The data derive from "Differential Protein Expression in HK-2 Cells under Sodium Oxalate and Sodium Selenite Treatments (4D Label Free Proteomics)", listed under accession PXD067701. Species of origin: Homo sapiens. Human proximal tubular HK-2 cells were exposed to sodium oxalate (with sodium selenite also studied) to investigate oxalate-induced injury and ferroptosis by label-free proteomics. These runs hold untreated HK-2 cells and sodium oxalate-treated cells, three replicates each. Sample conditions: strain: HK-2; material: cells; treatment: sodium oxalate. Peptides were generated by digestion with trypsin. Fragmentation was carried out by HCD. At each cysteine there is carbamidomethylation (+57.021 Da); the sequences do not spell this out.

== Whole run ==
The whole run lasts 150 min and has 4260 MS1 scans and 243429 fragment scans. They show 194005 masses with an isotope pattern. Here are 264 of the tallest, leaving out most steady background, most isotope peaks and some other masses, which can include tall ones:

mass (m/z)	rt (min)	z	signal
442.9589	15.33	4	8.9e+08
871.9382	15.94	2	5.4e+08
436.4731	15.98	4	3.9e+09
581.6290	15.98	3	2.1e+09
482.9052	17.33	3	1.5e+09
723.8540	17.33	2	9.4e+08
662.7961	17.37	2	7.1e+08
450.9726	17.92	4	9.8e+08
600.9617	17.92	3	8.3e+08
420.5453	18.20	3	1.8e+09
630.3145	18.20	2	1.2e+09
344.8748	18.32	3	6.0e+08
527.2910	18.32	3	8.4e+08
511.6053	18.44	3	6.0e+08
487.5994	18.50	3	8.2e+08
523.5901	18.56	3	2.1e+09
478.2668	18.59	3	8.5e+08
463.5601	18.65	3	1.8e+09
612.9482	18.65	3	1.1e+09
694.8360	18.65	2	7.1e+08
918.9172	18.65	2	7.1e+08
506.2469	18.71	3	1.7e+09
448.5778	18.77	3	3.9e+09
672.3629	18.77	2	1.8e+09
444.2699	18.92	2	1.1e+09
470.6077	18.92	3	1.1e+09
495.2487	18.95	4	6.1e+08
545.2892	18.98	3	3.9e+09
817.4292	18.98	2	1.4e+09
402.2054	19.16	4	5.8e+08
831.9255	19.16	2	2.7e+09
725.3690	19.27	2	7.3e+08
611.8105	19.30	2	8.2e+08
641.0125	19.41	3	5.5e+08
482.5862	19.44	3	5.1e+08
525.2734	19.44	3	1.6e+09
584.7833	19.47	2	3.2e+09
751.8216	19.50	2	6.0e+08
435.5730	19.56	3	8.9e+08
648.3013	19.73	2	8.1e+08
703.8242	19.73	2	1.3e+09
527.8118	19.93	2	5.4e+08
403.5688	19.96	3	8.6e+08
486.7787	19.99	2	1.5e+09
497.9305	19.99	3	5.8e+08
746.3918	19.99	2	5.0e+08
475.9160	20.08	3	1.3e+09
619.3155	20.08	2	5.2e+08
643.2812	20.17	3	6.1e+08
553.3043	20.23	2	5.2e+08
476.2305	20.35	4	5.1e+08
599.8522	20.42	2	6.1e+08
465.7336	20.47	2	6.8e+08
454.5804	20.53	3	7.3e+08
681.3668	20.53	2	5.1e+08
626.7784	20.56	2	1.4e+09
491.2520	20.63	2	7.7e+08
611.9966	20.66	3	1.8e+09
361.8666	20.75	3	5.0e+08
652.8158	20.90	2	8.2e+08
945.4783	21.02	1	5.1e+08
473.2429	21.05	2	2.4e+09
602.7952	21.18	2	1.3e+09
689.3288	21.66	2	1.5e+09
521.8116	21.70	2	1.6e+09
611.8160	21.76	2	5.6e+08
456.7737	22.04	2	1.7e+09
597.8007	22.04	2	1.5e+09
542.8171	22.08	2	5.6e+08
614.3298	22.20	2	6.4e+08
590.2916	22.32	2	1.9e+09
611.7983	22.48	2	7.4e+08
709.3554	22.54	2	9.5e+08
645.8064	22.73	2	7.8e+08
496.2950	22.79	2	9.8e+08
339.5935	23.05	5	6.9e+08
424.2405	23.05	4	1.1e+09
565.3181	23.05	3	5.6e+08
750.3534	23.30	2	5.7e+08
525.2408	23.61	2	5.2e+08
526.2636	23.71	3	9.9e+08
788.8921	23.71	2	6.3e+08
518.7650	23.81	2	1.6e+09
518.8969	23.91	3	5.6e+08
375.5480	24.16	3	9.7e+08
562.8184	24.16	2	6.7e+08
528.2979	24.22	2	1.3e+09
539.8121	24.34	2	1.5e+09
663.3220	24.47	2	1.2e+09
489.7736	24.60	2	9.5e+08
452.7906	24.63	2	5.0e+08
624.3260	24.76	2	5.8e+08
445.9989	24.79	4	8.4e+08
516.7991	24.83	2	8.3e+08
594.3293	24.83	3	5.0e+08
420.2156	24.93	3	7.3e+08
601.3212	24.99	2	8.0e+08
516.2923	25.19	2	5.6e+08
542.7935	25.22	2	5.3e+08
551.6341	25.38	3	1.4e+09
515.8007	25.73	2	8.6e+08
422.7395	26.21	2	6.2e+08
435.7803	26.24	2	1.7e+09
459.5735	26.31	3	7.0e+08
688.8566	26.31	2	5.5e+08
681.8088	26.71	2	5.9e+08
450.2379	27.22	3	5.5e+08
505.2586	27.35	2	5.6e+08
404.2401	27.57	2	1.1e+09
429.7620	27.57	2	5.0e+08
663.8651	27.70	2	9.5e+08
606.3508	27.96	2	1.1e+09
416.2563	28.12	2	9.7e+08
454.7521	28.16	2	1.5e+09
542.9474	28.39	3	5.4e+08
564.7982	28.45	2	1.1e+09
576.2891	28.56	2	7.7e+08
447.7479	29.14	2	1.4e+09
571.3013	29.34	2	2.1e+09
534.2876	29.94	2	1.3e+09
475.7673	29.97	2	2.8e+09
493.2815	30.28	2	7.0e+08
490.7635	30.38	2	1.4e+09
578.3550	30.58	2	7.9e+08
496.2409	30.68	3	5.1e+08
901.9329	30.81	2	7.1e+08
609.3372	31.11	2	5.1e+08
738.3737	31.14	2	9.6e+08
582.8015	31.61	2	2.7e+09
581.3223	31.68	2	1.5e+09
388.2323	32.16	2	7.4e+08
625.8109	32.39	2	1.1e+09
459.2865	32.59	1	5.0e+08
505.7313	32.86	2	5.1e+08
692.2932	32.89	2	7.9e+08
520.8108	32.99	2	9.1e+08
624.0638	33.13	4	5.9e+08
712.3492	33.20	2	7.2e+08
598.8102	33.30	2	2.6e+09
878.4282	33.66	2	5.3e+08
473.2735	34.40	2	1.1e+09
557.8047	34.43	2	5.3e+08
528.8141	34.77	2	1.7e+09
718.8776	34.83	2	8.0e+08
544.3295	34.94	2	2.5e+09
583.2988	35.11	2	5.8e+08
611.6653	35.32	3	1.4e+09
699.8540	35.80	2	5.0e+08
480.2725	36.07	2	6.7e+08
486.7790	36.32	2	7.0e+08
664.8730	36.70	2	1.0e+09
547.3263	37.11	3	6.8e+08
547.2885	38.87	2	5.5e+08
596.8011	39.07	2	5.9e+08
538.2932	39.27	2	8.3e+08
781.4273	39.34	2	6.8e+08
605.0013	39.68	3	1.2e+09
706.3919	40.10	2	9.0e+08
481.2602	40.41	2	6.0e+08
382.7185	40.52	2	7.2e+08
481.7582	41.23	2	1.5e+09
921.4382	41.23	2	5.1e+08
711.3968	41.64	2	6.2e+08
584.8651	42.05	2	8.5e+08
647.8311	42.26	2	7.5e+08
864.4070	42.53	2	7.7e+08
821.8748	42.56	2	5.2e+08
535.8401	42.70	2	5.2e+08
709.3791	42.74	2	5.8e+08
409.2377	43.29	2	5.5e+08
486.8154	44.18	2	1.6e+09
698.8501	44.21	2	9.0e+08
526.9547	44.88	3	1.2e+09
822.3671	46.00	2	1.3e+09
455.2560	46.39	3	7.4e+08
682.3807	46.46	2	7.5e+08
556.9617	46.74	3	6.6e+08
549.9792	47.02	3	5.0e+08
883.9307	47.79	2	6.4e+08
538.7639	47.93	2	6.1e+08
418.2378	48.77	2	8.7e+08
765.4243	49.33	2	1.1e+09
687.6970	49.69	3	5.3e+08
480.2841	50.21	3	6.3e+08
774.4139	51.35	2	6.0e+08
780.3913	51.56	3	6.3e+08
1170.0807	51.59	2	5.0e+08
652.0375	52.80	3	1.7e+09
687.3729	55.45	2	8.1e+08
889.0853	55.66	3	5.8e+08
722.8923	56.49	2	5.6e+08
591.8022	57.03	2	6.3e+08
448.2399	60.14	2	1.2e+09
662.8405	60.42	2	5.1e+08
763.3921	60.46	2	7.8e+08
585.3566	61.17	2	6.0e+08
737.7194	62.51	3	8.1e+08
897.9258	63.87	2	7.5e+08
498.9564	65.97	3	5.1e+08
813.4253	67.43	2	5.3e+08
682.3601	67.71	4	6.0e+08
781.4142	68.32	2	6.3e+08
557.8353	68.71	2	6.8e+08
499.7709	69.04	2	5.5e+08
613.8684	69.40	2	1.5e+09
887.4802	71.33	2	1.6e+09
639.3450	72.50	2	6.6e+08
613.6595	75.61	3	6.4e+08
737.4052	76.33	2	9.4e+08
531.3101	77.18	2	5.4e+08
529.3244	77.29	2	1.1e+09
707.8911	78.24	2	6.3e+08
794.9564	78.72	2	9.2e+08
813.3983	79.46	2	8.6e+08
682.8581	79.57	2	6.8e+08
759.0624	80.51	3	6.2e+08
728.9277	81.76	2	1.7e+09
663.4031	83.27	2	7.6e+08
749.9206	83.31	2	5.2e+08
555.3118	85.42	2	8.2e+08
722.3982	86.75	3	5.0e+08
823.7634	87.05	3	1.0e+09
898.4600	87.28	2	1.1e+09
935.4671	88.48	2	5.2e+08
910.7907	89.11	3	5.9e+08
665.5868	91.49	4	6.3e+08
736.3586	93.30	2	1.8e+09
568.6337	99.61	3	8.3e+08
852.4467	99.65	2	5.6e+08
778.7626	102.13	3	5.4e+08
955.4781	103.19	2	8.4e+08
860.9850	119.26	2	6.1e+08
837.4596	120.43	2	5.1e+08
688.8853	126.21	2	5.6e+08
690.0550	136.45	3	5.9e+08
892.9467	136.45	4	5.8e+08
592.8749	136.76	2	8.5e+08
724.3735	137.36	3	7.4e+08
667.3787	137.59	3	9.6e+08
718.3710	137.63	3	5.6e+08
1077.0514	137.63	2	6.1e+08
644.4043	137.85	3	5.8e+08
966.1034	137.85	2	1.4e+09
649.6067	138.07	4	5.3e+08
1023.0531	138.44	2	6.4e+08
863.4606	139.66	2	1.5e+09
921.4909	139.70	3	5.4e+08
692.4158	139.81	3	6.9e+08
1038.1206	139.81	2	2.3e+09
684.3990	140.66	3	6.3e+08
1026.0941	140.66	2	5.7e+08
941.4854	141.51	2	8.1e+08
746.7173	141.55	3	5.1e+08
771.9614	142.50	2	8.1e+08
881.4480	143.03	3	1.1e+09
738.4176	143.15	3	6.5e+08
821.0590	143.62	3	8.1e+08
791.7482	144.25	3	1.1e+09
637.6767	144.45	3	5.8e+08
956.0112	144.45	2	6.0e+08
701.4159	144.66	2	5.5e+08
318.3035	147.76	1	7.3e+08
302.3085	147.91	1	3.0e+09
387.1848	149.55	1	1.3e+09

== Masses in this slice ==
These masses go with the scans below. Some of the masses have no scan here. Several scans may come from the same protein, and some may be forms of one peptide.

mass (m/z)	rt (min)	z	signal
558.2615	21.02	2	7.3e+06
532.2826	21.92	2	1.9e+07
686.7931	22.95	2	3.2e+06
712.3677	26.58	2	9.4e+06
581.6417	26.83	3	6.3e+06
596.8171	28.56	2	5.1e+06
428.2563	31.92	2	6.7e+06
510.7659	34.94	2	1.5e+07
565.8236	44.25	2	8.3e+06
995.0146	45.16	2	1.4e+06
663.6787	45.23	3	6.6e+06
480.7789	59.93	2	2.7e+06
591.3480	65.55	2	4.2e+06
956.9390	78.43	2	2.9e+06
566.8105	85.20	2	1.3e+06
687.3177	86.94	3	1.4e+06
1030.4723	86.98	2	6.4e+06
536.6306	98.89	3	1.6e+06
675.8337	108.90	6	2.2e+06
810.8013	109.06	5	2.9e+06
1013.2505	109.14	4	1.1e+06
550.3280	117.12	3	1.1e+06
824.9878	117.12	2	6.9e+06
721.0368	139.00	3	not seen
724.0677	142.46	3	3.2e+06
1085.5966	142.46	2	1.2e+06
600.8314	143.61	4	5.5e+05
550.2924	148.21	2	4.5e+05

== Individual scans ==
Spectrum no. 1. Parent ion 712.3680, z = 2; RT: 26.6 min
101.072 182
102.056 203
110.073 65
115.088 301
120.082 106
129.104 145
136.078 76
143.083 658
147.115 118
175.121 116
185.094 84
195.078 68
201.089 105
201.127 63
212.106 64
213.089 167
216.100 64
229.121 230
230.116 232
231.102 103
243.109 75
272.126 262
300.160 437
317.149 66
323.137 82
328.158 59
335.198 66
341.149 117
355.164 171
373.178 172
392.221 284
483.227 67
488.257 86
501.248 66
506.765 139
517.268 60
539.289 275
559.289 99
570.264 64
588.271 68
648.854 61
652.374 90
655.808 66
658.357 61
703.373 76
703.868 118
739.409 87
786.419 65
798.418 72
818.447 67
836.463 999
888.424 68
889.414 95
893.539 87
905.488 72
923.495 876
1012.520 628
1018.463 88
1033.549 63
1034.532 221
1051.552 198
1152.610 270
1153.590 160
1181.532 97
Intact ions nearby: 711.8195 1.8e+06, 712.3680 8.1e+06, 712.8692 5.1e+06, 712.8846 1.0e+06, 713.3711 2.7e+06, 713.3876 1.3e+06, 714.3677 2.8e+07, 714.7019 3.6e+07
Peak assignments:
101.07	imm(Q)
102.06	imm(E)
115.09	a2
120.08	imm(F)
129.10	y1-H2O
143.08	b2
147.12	y1
185.09	SP internal
201.09	AE internal
201.13	SL internal
212.11	TQ-H2O internal
213.09	ET-H2O internal
216.10	QS internal
230.12	TQ internal
231.10	ET internal
272.13	b3
317.15	TQS internal
335.20	y3
355.16	b4-H2O
373.18	b4
392.22	y4
483.23	b5-H2O
539.29	y5
570.26	b6-H2O
588.27	b6
652.37	y6
739.41	y7
818.45	y8-H2O
836.46	y8
905.49	y9-H2O
923.50	y9
1033.55	y10-H2O
1034.53	y10-NH3
1051.55	y10
1152.61	y11
What it could be:
  AAETQSPSLFGSTK (almost certain, 99%)

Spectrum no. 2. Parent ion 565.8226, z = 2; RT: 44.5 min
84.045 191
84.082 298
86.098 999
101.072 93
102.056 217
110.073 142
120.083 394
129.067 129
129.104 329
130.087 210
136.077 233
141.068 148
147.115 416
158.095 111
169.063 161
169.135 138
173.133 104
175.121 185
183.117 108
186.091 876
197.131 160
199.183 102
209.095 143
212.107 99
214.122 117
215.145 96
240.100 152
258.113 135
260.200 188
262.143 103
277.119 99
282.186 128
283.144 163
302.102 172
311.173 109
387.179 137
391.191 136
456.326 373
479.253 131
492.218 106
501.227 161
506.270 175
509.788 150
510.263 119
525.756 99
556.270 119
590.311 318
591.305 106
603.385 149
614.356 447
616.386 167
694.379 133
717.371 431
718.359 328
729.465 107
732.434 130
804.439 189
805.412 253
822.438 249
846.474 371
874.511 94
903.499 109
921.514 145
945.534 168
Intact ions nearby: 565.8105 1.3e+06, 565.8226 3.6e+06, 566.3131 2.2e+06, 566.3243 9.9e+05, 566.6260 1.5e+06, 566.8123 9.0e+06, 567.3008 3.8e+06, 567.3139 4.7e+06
Peak assignments:
84.05	imm(E-H2O)
84.08	imm(K-NH3)
86.10	imm(L/I)
102.06	imm(E)
120.08	imm(F)
129.10	y1-H2O
130.09	y1-NH3
147.12	y1
158.10	a2
169.06	b2-NH3
186.09	b2
260.20	y2
456.33	y4
603.39	y5
732.43	y6
846.47	y7
945.53	y8
What it could be:
  ANVNEFPVLK (almost certain, 99%)

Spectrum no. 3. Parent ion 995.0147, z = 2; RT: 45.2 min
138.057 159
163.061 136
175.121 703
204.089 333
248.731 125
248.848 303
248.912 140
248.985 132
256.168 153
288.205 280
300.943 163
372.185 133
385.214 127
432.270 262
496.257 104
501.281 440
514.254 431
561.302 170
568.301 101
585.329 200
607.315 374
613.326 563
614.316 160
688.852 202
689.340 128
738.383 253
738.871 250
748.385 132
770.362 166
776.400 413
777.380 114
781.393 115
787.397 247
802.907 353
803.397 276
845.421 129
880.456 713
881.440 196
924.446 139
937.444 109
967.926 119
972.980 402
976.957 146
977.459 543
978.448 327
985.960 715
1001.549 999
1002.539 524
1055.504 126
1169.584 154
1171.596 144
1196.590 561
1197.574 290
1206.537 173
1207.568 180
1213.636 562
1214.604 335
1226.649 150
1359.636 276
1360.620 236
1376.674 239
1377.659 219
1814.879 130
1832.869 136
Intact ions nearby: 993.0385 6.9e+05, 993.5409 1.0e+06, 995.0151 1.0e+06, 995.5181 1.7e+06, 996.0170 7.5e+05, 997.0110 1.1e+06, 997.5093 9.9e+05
Peak assignments:
175.12	y1
256.17	b3
385.21	b4
432.27	y3
501.28	y8^2
514.25	b5
561.30	y4
585.33	a6
607.32	y10^2
613.33	b6
688.85	y11^2
738.38	y12^2
776.40	b7
787.40	y6
802.91	y13^2
1001.55	y8
1196.59	y10-NH3
1213.64	y10
1359.64	y11-NH3
1376.67	y11
1814.88	b16
What it could be:
  AALEEVYPDLTPEETRR (almost certain, 99%)

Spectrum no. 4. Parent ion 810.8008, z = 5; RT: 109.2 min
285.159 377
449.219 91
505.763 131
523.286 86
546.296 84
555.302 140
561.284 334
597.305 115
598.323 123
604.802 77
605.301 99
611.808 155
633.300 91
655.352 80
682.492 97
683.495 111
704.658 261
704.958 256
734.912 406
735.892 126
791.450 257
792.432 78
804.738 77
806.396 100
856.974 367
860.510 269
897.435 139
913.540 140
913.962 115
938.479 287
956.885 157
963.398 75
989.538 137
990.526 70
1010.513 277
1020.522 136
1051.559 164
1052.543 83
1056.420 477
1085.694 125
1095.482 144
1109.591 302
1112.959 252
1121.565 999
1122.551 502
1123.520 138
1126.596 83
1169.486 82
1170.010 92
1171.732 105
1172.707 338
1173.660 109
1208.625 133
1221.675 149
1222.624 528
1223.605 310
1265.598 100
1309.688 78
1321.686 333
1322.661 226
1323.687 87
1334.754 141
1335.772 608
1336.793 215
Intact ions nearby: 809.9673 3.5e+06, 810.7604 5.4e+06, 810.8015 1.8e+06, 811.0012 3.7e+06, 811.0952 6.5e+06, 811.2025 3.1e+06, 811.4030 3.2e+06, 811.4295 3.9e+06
Peak assignments:
734.91	y13^2
791.45	y14^2
856.97	y15^2
860.51	y7
963.40	b17^2
989.54	y8
1056.42	b19^2
1095.48	b10-NH3
1109.59	y9-NH3
1112.96	b20^2
1126.60	y9
1169.49	b21^2
What it could be:
  AQPNHDPNTHHCLCGADADLIMLGLATHEPNFTIIR (highly likely, 90%)

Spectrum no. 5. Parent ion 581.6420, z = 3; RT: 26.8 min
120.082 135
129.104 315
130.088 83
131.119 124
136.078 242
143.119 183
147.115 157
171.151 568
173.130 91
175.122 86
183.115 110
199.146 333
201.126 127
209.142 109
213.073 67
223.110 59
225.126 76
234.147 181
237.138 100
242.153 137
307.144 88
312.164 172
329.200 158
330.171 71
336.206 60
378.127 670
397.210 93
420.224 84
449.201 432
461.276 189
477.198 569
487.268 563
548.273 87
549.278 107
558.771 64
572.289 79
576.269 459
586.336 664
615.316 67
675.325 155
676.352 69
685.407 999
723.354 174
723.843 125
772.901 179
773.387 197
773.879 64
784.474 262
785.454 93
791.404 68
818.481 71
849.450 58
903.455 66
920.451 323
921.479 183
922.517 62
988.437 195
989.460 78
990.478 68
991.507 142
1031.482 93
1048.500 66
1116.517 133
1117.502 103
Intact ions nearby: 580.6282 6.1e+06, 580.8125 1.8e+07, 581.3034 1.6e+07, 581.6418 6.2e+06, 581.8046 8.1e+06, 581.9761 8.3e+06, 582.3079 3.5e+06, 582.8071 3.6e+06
Peak assignments:
120.08	imm(F)
129.10	y1-H2O
130.09	y1-NH3
136.08	imm(Y)
147.12	y1
171.15	a2
199.15	b2
234.15	y2
330.17	VTE internal
397.21	y3
558.77	y9^2
615.32	y5
723.35	y12^2
772.90	y13^2
988.44	y8
1116.52	y9
What it could be:
  VVVTEVKEEDAFYSK (almost certain, 99%)

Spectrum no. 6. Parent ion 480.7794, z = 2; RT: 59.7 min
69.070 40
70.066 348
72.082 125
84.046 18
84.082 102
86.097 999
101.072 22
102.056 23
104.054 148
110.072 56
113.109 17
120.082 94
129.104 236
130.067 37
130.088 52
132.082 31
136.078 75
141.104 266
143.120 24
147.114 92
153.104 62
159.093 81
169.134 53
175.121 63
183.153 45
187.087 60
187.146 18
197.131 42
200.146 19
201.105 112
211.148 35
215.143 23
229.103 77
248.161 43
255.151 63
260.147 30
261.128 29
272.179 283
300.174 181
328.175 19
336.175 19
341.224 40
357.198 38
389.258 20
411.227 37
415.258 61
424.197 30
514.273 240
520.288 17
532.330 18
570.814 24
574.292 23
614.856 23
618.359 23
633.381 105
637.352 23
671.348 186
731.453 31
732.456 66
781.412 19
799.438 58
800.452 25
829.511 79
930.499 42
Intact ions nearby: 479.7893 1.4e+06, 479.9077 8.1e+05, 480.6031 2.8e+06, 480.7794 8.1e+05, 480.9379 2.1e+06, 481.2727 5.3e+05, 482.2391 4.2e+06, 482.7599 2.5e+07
Peak assignments:
70.07	imm(P)
72.08	imm(V)
86.10	imm(L/I)
104.05	imm(M)
169.13	PV-CO internal
175.12	y1
197.13	PV internal
201.11	a2
229.10	b2
300.17	a3
328.18	b3
415.26	y7^2
532.33	y4
633.38	y5
732.46	y6
829.51	y7
What it could be:
  MPVTMLIR (more likely than not, 65%)

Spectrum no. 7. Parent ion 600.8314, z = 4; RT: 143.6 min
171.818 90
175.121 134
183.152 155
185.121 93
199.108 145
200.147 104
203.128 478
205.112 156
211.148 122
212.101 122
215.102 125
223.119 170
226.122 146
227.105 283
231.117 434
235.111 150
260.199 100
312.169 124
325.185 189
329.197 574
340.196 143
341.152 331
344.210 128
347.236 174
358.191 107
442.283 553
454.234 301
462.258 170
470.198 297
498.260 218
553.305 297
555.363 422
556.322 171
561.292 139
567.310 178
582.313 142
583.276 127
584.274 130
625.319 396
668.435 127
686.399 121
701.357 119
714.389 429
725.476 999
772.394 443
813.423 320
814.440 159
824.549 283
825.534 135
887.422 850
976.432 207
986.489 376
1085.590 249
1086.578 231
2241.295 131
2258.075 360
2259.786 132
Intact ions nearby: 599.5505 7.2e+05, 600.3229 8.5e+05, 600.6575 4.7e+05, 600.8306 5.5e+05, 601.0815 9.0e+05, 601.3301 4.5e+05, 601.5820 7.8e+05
Peak assignments:
175.12	y1
231.12	b2
312.17	y3-NH3
329.20	y3
341.15	PQD internal
344.21	b3
442.28	y4
454.23	IPQD internal
555.36	y5
668.44	y6
725.48	y7
824.55	y8
976.43	b8
1085.59	y19^2
What it could be:
  VMIPQDEYPEINFVGLLIGPR (highly likely, 90%)

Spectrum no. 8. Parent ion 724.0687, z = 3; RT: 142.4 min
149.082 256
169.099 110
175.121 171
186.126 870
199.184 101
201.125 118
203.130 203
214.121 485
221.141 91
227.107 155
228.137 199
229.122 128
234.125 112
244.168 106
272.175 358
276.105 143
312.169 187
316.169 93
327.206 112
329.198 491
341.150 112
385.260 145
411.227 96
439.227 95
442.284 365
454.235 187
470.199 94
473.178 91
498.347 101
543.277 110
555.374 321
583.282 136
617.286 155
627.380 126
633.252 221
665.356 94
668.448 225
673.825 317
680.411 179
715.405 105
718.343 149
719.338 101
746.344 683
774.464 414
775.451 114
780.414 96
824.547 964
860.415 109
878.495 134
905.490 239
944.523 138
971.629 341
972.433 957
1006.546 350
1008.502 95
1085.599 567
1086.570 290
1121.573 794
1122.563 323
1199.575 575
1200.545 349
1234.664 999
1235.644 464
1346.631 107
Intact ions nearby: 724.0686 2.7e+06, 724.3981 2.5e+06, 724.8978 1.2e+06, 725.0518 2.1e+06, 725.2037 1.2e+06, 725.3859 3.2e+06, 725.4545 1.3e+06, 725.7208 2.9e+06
Relative to scan 7, the neutral mass is about 230.11 Da lighter. Shared peaks include that scan's y1, y3, y4, y5, y6 and y8.
Peak assignments:
175.12	y1
272.18	y2
312.17	y3-NH3
329.20	y3
341.15	PQD internal
442.28	y4
454.24	b4
555.37	y5
583.28	b5
668.45	y6
746.34	b6
824.55	y8
972.43	b8
1085.60	prec^2
1199.58	b10
1346.63	b11
What it could be:
  IPQDEYPEINFVGLLIGPR (almost certain, 99%)

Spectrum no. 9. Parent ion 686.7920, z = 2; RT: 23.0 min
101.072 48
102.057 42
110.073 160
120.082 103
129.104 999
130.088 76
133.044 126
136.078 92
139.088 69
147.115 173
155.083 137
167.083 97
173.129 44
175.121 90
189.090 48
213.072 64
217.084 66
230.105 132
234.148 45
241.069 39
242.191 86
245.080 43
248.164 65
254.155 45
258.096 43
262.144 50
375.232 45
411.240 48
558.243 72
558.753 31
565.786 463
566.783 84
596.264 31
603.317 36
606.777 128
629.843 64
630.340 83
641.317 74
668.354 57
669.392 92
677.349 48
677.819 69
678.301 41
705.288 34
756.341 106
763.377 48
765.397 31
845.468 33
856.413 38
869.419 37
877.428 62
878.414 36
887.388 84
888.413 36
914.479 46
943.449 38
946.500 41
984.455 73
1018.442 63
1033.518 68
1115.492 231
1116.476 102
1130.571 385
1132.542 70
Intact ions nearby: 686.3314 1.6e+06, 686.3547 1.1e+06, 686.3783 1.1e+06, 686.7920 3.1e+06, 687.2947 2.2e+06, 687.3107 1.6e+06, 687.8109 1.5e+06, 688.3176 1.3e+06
Peak assignments:
102.06	imm(E)
129.10	y1-H2O
130.09	y1-NH3
133.04	a1
136.08	imm(Y)
147.12	y1
248.16	y2
258.10	b2
558.24	y9^2
606.78	y10^2
641.32	y5
756.34	y6
887.39	y7
1018.44	y8
1115.49	y9
What it could be:
  CPPMMDTEYTK (almost certain, 99%)

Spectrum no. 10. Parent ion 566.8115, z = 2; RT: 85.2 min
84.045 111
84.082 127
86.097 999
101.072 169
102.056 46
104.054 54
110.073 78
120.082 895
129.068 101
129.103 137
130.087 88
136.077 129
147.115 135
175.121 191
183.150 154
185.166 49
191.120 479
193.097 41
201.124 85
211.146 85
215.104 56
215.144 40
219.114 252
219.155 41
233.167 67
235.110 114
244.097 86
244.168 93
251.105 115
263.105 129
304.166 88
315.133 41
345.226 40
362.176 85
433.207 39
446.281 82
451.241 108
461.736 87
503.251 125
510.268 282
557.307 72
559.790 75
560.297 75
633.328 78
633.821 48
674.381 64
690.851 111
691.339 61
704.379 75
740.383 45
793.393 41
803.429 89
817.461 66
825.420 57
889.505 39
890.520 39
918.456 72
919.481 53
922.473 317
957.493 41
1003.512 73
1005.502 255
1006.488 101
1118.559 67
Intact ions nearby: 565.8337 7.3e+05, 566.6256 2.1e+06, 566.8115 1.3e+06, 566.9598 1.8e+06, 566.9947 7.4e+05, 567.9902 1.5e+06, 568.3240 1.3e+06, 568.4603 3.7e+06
Peak assignments:
86.10	imm(L/I)
104.05	imm(M)
136.08	imm(Y)
175.12	y1
183.15	a2
211.15	b2
345.23	y3
461.74	y7^2
510.27	y8^2
825.42	y6
922.47	y7
What it could be:
  LPPWMYGLR (almost certain, 98%)

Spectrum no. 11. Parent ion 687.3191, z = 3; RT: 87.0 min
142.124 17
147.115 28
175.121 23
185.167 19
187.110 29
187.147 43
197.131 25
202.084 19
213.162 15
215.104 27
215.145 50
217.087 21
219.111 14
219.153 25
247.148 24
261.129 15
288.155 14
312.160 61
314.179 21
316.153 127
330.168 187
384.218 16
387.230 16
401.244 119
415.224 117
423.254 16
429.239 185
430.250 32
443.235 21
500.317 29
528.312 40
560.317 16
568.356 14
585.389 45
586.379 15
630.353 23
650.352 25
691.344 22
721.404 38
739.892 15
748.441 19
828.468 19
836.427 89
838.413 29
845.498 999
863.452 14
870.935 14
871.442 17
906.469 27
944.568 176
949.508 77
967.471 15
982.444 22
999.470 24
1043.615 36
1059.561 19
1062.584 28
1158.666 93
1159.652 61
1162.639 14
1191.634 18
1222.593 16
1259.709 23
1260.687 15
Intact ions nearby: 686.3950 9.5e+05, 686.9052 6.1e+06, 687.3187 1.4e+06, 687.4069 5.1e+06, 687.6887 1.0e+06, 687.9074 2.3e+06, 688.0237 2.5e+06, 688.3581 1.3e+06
Peak assignments:
147.12	y1
560.32	y5
691.34	y6
838.41	y7
967.47	y8
1222.59	y11
What it could be:
  FDSNCITPGTEFMDNLAK (highly likely, 90%)

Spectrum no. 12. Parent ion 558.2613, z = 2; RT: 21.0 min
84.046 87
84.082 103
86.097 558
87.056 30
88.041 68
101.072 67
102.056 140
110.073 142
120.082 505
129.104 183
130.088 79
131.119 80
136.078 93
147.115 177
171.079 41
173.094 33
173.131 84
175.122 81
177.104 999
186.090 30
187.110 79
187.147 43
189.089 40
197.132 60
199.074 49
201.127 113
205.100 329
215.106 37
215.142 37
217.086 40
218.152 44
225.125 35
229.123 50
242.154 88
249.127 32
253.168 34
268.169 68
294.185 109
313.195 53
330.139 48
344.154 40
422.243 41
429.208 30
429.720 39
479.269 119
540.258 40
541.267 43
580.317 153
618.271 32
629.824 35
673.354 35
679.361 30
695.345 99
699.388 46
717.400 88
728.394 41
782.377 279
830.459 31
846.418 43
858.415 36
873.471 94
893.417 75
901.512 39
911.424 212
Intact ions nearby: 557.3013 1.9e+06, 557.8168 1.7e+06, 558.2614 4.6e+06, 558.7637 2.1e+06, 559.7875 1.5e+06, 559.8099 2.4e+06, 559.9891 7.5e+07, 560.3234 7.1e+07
Peak assignments:
84.05	imm(E-H2O)
84.08	imm(K-NH3)
88.04	imm(D)
102.06	imm(E)
120.08	imm(F)
129.10	y1-H2O
130.09	y1-NH3
147.12	y1
177.10	a2
186.09	GGA internal
189.09	ES-CO internal
199.07	ES-H2O internal
205.10	b2
217.09	ES internal
294.19	y2
422.24	y4
479.27	y5
580.32	y6
695.35	y7
782.38	y8
893.42	y9-H2O
911.42	y9
What it could be:
  GFESDTGGAFK (almost certain, 99%)

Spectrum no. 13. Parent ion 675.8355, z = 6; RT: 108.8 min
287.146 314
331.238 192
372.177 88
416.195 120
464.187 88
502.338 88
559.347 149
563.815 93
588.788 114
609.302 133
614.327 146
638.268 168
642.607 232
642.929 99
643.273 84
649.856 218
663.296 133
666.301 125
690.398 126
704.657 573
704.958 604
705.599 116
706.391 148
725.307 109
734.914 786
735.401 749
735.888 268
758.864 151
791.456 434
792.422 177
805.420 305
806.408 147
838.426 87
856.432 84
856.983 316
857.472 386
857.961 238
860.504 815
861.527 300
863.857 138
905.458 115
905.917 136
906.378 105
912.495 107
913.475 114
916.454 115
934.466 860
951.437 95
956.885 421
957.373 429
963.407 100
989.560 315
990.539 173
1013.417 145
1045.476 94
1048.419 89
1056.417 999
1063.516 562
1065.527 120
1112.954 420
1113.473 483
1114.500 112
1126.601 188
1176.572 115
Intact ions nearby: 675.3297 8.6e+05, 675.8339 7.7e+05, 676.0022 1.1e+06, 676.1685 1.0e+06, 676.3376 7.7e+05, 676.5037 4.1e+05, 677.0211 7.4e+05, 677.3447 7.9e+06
Same neutral mass as scan 4, in a different charge state and at about the same time. Recurring here: that scan's b19^2, b20^2, y7, y8, y9, y13^2, y14^2 and y15^2.
Peak assignments:
502.34	y4
563.82	y9^2
614.33	y10^2
642.61	b17^3
649.86	y11^2
663.30	b6
706.39	y12^2
734.91	y13^2
791.46	y14^2
856.98	y15^2
860.50	y7
934.47	y25^3
963.41	b17^2
989.56	y8
1056.42	b19^2
1112.95	b20^2
1126.60	y9
What it could be:
  AQPNHDPNTHHCLCGADADLIMLGLATHEPNFTIIR (highly likely, 90%)

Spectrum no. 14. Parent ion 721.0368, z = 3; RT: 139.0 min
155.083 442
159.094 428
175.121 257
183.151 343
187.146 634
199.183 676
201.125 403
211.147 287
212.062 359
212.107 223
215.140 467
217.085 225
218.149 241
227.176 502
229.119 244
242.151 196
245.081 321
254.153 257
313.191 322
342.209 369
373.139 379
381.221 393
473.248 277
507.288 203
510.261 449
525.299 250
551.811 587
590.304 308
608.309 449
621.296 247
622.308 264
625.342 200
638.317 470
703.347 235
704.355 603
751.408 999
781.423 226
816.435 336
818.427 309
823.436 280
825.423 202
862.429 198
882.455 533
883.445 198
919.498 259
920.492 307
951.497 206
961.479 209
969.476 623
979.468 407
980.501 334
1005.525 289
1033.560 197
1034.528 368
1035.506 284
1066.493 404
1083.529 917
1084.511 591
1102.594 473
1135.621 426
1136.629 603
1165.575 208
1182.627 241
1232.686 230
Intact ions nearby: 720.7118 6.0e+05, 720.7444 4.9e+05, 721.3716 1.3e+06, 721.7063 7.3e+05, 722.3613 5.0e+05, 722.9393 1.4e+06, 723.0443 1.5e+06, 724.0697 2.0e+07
Peak assignments:
155.08	b2
201.13	y2-NH3
218.15	y2
254.15	b3
381.22	y3
510.26	y4
621.30	y5-NH3
638.32	y5
751.41	y6
816.44	b9
882.46	y7
961.48	b10-H2O
969.48	y8
1066.49	y9-NH3
1083.53	y9
1165.58	y10-NH3
What it could be:
  GPVTGIFSGYVNSMLQEYAK (almost certain, 99%)

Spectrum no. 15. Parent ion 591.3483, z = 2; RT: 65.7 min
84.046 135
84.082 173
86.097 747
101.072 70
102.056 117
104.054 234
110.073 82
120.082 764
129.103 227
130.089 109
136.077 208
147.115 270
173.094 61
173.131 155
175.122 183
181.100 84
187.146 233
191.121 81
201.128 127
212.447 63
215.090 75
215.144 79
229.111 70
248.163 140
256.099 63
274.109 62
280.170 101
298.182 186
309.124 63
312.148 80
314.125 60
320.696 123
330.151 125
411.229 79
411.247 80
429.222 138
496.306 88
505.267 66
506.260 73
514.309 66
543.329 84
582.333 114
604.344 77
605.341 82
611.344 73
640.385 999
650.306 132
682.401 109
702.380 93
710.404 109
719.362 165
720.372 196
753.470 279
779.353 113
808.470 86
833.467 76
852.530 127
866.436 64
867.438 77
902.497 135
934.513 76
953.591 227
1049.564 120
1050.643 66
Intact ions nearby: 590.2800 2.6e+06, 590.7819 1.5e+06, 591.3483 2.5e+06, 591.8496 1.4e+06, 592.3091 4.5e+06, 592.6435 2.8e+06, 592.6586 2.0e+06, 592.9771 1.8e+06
Peak assignments:
86.10	imm(L/I)
104.05	imm(M)
175.12	y1
280.17	PTV-H2O internal
298.18	PTV internal
320.70	y6^2
330.15	b3
429.22	b4
543.33	y5
582.33	prec-H2O^2
640.39	y6
753.47	y7
852.53	y8
953.59	y9
1050.64	y10
What it could be:
  MPTVIPPGLTR (almost certain, 99%)

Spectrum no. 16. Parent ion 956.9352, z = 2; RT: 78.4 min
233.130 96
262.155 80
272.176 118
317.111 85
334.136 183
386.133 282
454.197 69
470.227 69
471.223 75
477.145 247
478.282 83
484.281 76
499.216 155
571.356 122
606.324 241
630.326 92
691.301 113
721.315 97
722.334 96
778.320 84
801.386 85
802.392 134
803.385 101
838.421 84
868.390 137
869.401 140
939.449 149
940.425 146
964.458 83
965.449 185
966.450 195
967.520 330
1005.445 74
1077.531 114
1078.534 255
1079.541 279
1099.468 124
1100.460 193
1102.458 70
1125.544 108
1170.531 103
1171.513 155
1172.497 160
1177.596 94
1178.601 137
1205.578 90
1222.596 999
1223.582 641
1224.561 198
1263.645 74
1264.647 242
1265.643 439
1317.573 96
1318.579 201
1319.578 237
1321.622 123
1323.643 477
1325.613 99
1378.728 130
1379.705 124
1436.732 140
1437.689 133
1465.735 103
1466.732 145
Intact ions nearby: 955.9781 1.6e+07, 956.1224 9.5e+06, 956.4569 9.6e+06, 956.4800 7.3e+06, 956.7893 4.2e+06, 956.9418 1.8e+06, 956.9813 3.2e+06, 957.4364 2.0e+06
Peak assignments:
317.11	b3
477.15	b4
838.42	y7
1125.54	y10
1205.58	y11-NH3
1222.60	y11
1323.64	y12
1436.73	y13
What it could be:
  DSNCITPGTEFMDNLAK (highly likely, 85%)

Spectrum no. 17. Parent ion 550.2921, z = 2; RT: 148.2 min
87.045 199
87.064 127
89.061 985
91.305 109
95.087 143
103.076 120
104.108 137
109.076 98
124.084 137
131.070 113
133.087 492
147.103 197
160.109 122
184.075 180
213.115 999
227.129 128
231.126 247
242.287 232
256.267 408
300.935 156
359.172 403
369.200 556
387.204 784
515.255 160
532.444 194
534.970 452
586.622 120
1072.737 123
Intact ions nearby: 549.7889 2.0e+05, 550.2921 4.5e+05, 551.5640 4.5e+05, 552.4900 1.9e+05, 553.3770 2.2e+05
Peak assignments:
387.20	b3
What it could be:
  RTENGVGNPR (about even, 60%)

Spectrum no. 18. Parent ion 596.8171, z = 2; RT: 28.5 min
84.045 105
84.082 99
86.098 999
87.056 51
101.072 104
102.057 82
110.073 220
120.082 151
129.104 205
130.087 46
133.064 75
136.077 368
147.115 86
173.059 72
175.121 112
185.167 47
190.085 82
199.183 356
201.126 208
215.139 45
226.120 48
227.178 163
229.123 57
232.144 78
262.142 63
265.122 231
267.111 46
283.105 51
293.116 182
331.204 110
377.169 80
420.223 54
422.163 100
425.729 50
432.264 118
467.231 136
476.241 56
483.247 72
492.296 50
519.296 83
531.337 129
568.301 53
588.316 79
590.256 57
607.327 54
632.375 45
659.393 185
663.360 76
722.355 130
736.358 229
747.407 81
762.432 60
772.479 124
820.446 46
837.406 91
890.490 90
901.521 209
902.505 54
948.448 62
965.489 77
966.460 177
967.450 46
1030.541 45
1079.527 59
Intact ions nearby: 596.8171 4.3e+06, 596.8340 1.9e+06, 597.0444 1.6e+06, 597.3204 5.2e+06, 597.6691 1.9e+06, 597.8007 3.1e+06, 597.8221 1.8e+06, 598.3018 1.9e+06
Peak assignments:
84.05	imm(E-H2O)
84.08	imm(K-NH3)
86.10	imm(L/I)
102.06	imm(E)
129.10	y1-H2O
130.09	y1-NH3
136.08	imm(Y)
147.12	y1
199.18	a2
227.18	b2
331.20	y3
519.30	b4
588.32	prec-NH3^2
747.41	b6
948.45	y8-H2O
966.46	y8
1079.53	y9
What it could be:
  IIYEVEDPSK (more likely than not, 70%)

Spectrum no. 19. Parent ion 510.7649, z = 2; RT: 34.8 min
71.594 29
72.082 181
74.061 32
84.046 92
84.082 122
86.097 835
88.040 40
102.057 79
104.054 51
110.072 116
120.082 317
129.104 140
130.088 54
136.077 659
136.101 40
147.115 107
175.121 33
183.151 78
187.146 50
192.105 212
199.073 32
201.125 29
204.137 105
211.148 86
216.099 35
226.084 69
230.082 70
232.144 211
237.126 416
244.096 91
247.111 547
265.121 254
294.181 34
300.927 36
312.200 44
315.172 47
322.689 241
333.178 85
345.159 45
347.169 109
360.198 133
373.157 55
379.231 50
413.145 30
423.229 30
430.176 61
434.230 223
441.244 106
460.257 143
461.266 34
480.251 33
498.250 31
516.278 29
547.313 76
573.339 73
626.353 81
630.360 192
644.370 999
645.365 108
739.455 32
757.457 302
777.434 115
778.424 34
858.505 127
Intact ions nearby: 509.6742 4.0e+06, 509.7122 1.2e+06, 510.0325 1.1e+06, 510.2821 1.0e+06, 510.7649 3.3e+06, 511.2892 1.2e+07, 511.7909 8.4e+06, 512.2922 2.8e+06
Peak assignments:
84.05	imm(E-H2O)
86.10	imm(L/I)
88.04	imm(D)
102.06	a1
120.08	imm(F)
175.12	y1
216.10	a2
226.08	b2-H2O
232.14	y2
244.10	b2
347.17	y3
373.16	b3-H2O
430.18	b4-H2O
460.26	y4
573.34	y5
630.36	y6
777.43	y7
What it could be:
  ENFGLIDGR (almost certain, 99%)

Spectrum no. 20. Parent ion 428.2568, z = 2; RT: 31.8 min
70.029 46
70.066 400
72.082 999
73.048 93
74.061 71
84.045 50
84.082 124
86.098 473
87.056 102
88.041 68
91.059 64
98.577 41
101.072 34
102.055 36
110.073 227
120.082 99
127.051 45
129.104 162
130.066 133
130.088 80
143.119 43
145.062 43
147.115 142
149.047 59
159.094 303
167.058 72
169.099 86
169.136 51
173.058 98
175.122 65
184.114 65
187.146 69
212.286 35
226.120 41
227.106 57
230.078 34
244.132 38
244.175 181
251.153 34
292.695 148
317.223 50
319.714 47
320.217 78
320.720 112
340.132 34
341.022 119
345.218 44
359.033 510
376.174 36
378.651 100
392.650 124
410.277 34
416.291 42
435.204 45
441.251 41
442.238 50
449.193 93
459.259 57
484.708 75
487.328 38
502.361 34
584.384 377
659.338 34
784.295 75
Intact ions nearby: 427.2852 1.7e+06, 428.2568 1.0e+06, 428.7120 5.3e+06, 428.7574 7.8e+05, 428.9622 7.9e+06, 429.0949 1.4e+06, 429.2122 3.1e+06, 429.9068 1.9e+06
Peak assignments:
70.07	imm(P)
84.08	imm(K-NH3)
86.10	imm(L/I)
129.10	y1-H2O
130.09	y1-NH3
147.12	y1
244.13	a3
292.70	y6^2
317.22	y3
487.33	y5
584.38	y6
What it could be:
  SPSPLGGIK (about even, 60%)

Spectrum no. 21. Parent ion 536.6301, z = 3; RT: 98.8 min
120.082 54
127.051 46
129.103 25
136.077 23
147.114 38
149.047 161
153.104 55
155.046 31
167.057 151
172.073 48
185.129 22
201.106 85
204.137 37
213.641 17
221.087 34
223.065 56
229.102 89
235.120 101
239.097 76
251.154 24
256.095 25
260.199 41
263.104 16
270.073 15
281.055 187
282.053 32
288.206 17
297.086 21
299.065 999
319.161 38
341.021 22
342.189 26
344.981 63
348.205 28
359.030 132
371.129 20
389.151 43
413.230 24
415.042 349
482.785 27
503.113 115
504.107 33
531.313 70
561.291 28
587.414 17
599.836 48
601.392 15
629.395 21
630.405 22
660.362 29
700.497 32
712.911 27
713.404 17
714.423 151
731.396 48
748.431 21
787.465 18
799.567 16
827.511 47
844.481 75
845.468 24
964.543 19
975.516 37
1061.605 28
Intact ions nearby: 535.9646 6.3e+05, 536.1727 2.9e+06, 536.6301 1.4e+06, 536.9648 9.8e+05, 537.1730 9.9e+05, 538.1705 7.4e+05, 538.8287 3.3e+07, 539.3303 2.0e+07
Peak assignments:
120.08	imm(F)
155.05	b2-NH3
172.07	b2
270.07	b3-NH3
288.21	y2
482.79	y8^2
531.31	y9^2
714.42	y6
827.51	y7
1061.61	y9
What it could be:
  GNDFLPHLPSLEIR (highly likely, 85%)

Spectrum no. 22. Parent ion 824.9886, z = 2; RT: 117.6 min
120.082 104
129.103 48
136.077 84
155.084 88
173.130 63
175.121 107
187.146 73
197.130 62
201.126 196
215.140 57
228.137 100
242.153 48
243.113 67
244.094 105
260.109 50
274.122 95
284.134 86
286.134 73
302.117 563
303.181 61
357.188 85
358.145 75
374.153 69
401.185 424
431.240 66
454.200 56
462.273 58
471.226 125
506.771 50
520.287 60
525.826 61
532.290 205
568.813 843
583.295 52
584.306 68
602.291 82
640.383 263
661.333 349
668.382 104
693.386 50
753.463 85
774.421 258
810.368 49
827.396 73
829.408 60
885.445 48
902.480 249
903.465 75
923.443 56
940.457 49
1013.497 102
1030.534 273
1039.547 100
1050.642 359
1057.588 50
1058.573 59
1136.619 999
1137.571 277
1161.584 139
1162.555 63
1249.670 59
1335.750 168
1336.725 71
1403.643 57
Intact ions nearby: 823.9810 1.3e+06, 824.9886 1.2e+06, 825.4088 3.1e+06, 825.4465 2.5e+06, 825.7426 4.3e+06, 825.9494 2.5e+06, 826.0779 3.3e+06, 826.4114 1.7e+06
Against scan 15, the neutral mass is about 467.28 Da heavier. The peaks in common include scan 15's y1, y6, y7 and y10.
Peak assignments:
173.13	a2
175.12	y1
201.13	b2
525.83	y10^2
640.38	y6
668.38	y13^2
753.46	y7
1050.64	y10
1335.75	y13
What it could be:
  TVIPGMPTVIPPGLTR (highly likely, 90%)
Likely interfering peptide: INNEIDQLMNQMQQIETQQR, 3+, precursor 825.41. Ions: b2 228.14, y2 303.18, y3 431.24, b4 471.23, y4 532.29, b5 584.31, y5 661.33, y6 774.42, b7 827.40, y7 902.48, y8 1030.53, y9 1161.58

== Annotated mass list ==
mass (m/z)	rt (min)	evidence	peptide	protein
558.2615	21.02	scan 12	GFESDTGGAFK	NUP50
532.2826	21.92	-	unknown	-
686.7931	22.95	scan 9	CPPMMDTEYTK	CSE1L
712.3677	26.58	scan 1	AAETQSPSLFGSTK	NUP50
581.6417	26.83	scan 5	VVVTEVKEEDAFYSK	NUP50
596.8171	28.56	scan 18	IIYEVEDPSK (uncertain)	PPP1R13B, if the peptide is right
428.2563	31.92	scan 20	SPSPLGGIK (uncertain)	XRN2, if the peptide is right
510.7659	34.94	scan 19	ENFGLIDGR	SPCS2
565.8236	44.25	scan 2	ANVNEFPVLK	CSE1L
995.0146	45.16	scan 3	AALEEVYPDLTPEETRR	XRN2
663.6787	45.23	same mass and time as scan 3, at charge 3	AALEEVYPDLTPEETRR	XRN2
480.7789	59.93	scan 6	MPVTMLIR (uncertain)	NUP50, if the peptide is right
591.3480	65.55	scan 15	MPTVIPPGLTR	SF1
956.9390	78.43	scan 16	DSNCITPGTEFMDNLAK	XRN2
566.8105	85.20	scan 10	LPPWMYGLR	LRRC8C
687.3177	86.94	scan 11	FDSNCITPGTEFMDNLAK	XRN2
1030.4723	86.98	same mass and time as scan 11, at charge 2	FDSNCITPGTEFMDNLAK	XRN2
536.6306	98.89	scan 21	GNDFLPHLPSLEIR	XRN2
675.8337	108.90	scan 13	AQPNHDPNTHHCLCGADADLIMLGLATHEPNFTIIR	XRN2
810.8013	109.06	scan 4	AQPNHDPNTHHCLCGADADLIMLGLATHEPNFTIIR	XRN2
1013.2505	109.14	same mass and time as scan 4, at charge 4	AQPNHDPNTHHCLCGADADLIMLGLATHEPNFTIIR	XRN2
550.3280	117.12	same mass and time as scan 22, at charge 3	TVIPGMPTVIPPGLTR	SF1
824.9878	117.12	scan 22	TVIPGMPTVIPPGLTR	SF1
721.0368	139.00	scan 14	GPVTGIFSGYVNSMLQEYAK	CSE1L
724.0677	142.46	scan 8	IPQDEYPEINFVGLLIGPR	SF1
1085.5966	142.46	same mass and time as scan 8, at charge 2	IPQDEYPEINFVGLLIGPR	SF1
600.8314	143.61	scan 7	VMIPQDEYPEINFVGLLIGPR	SF1
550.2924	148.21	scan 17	RTENGVGNPR (uncertain)	PPP1R13B, if the peptide is right

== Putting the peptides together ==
- Scans 1, 5 and 12: 3 peptides of Nuclear pore complex protein Nup50 (NUP50, Q9UKX7). These scans cover residues 49-59, 216-229 and 347-361 of its 468 residues. Scan 6 may belong here too.
- Scans 2, 9 and 14: 3 peptides of Exportin-2 (CSE1L, P55060). These scans cover residues 399-418, 472-481 and 853-863 of its 971 residues.
- Scans 3, 4, 11, 13, 16 and 21: 5 peptides of 5'-3' exoribonuclease 2 (XRN2, Q9H0D6). These scans cover residues 155-172, 217-252, 343-356 and 660-676 of its 950 residues. Scan 20 may belong here too.
- Scans 7, 8, 15 and 22: 4 peptides of Splicing factor 1 (SF1, Q15637). These scans cover residues 31-46 and 140-160 of its 639 residues.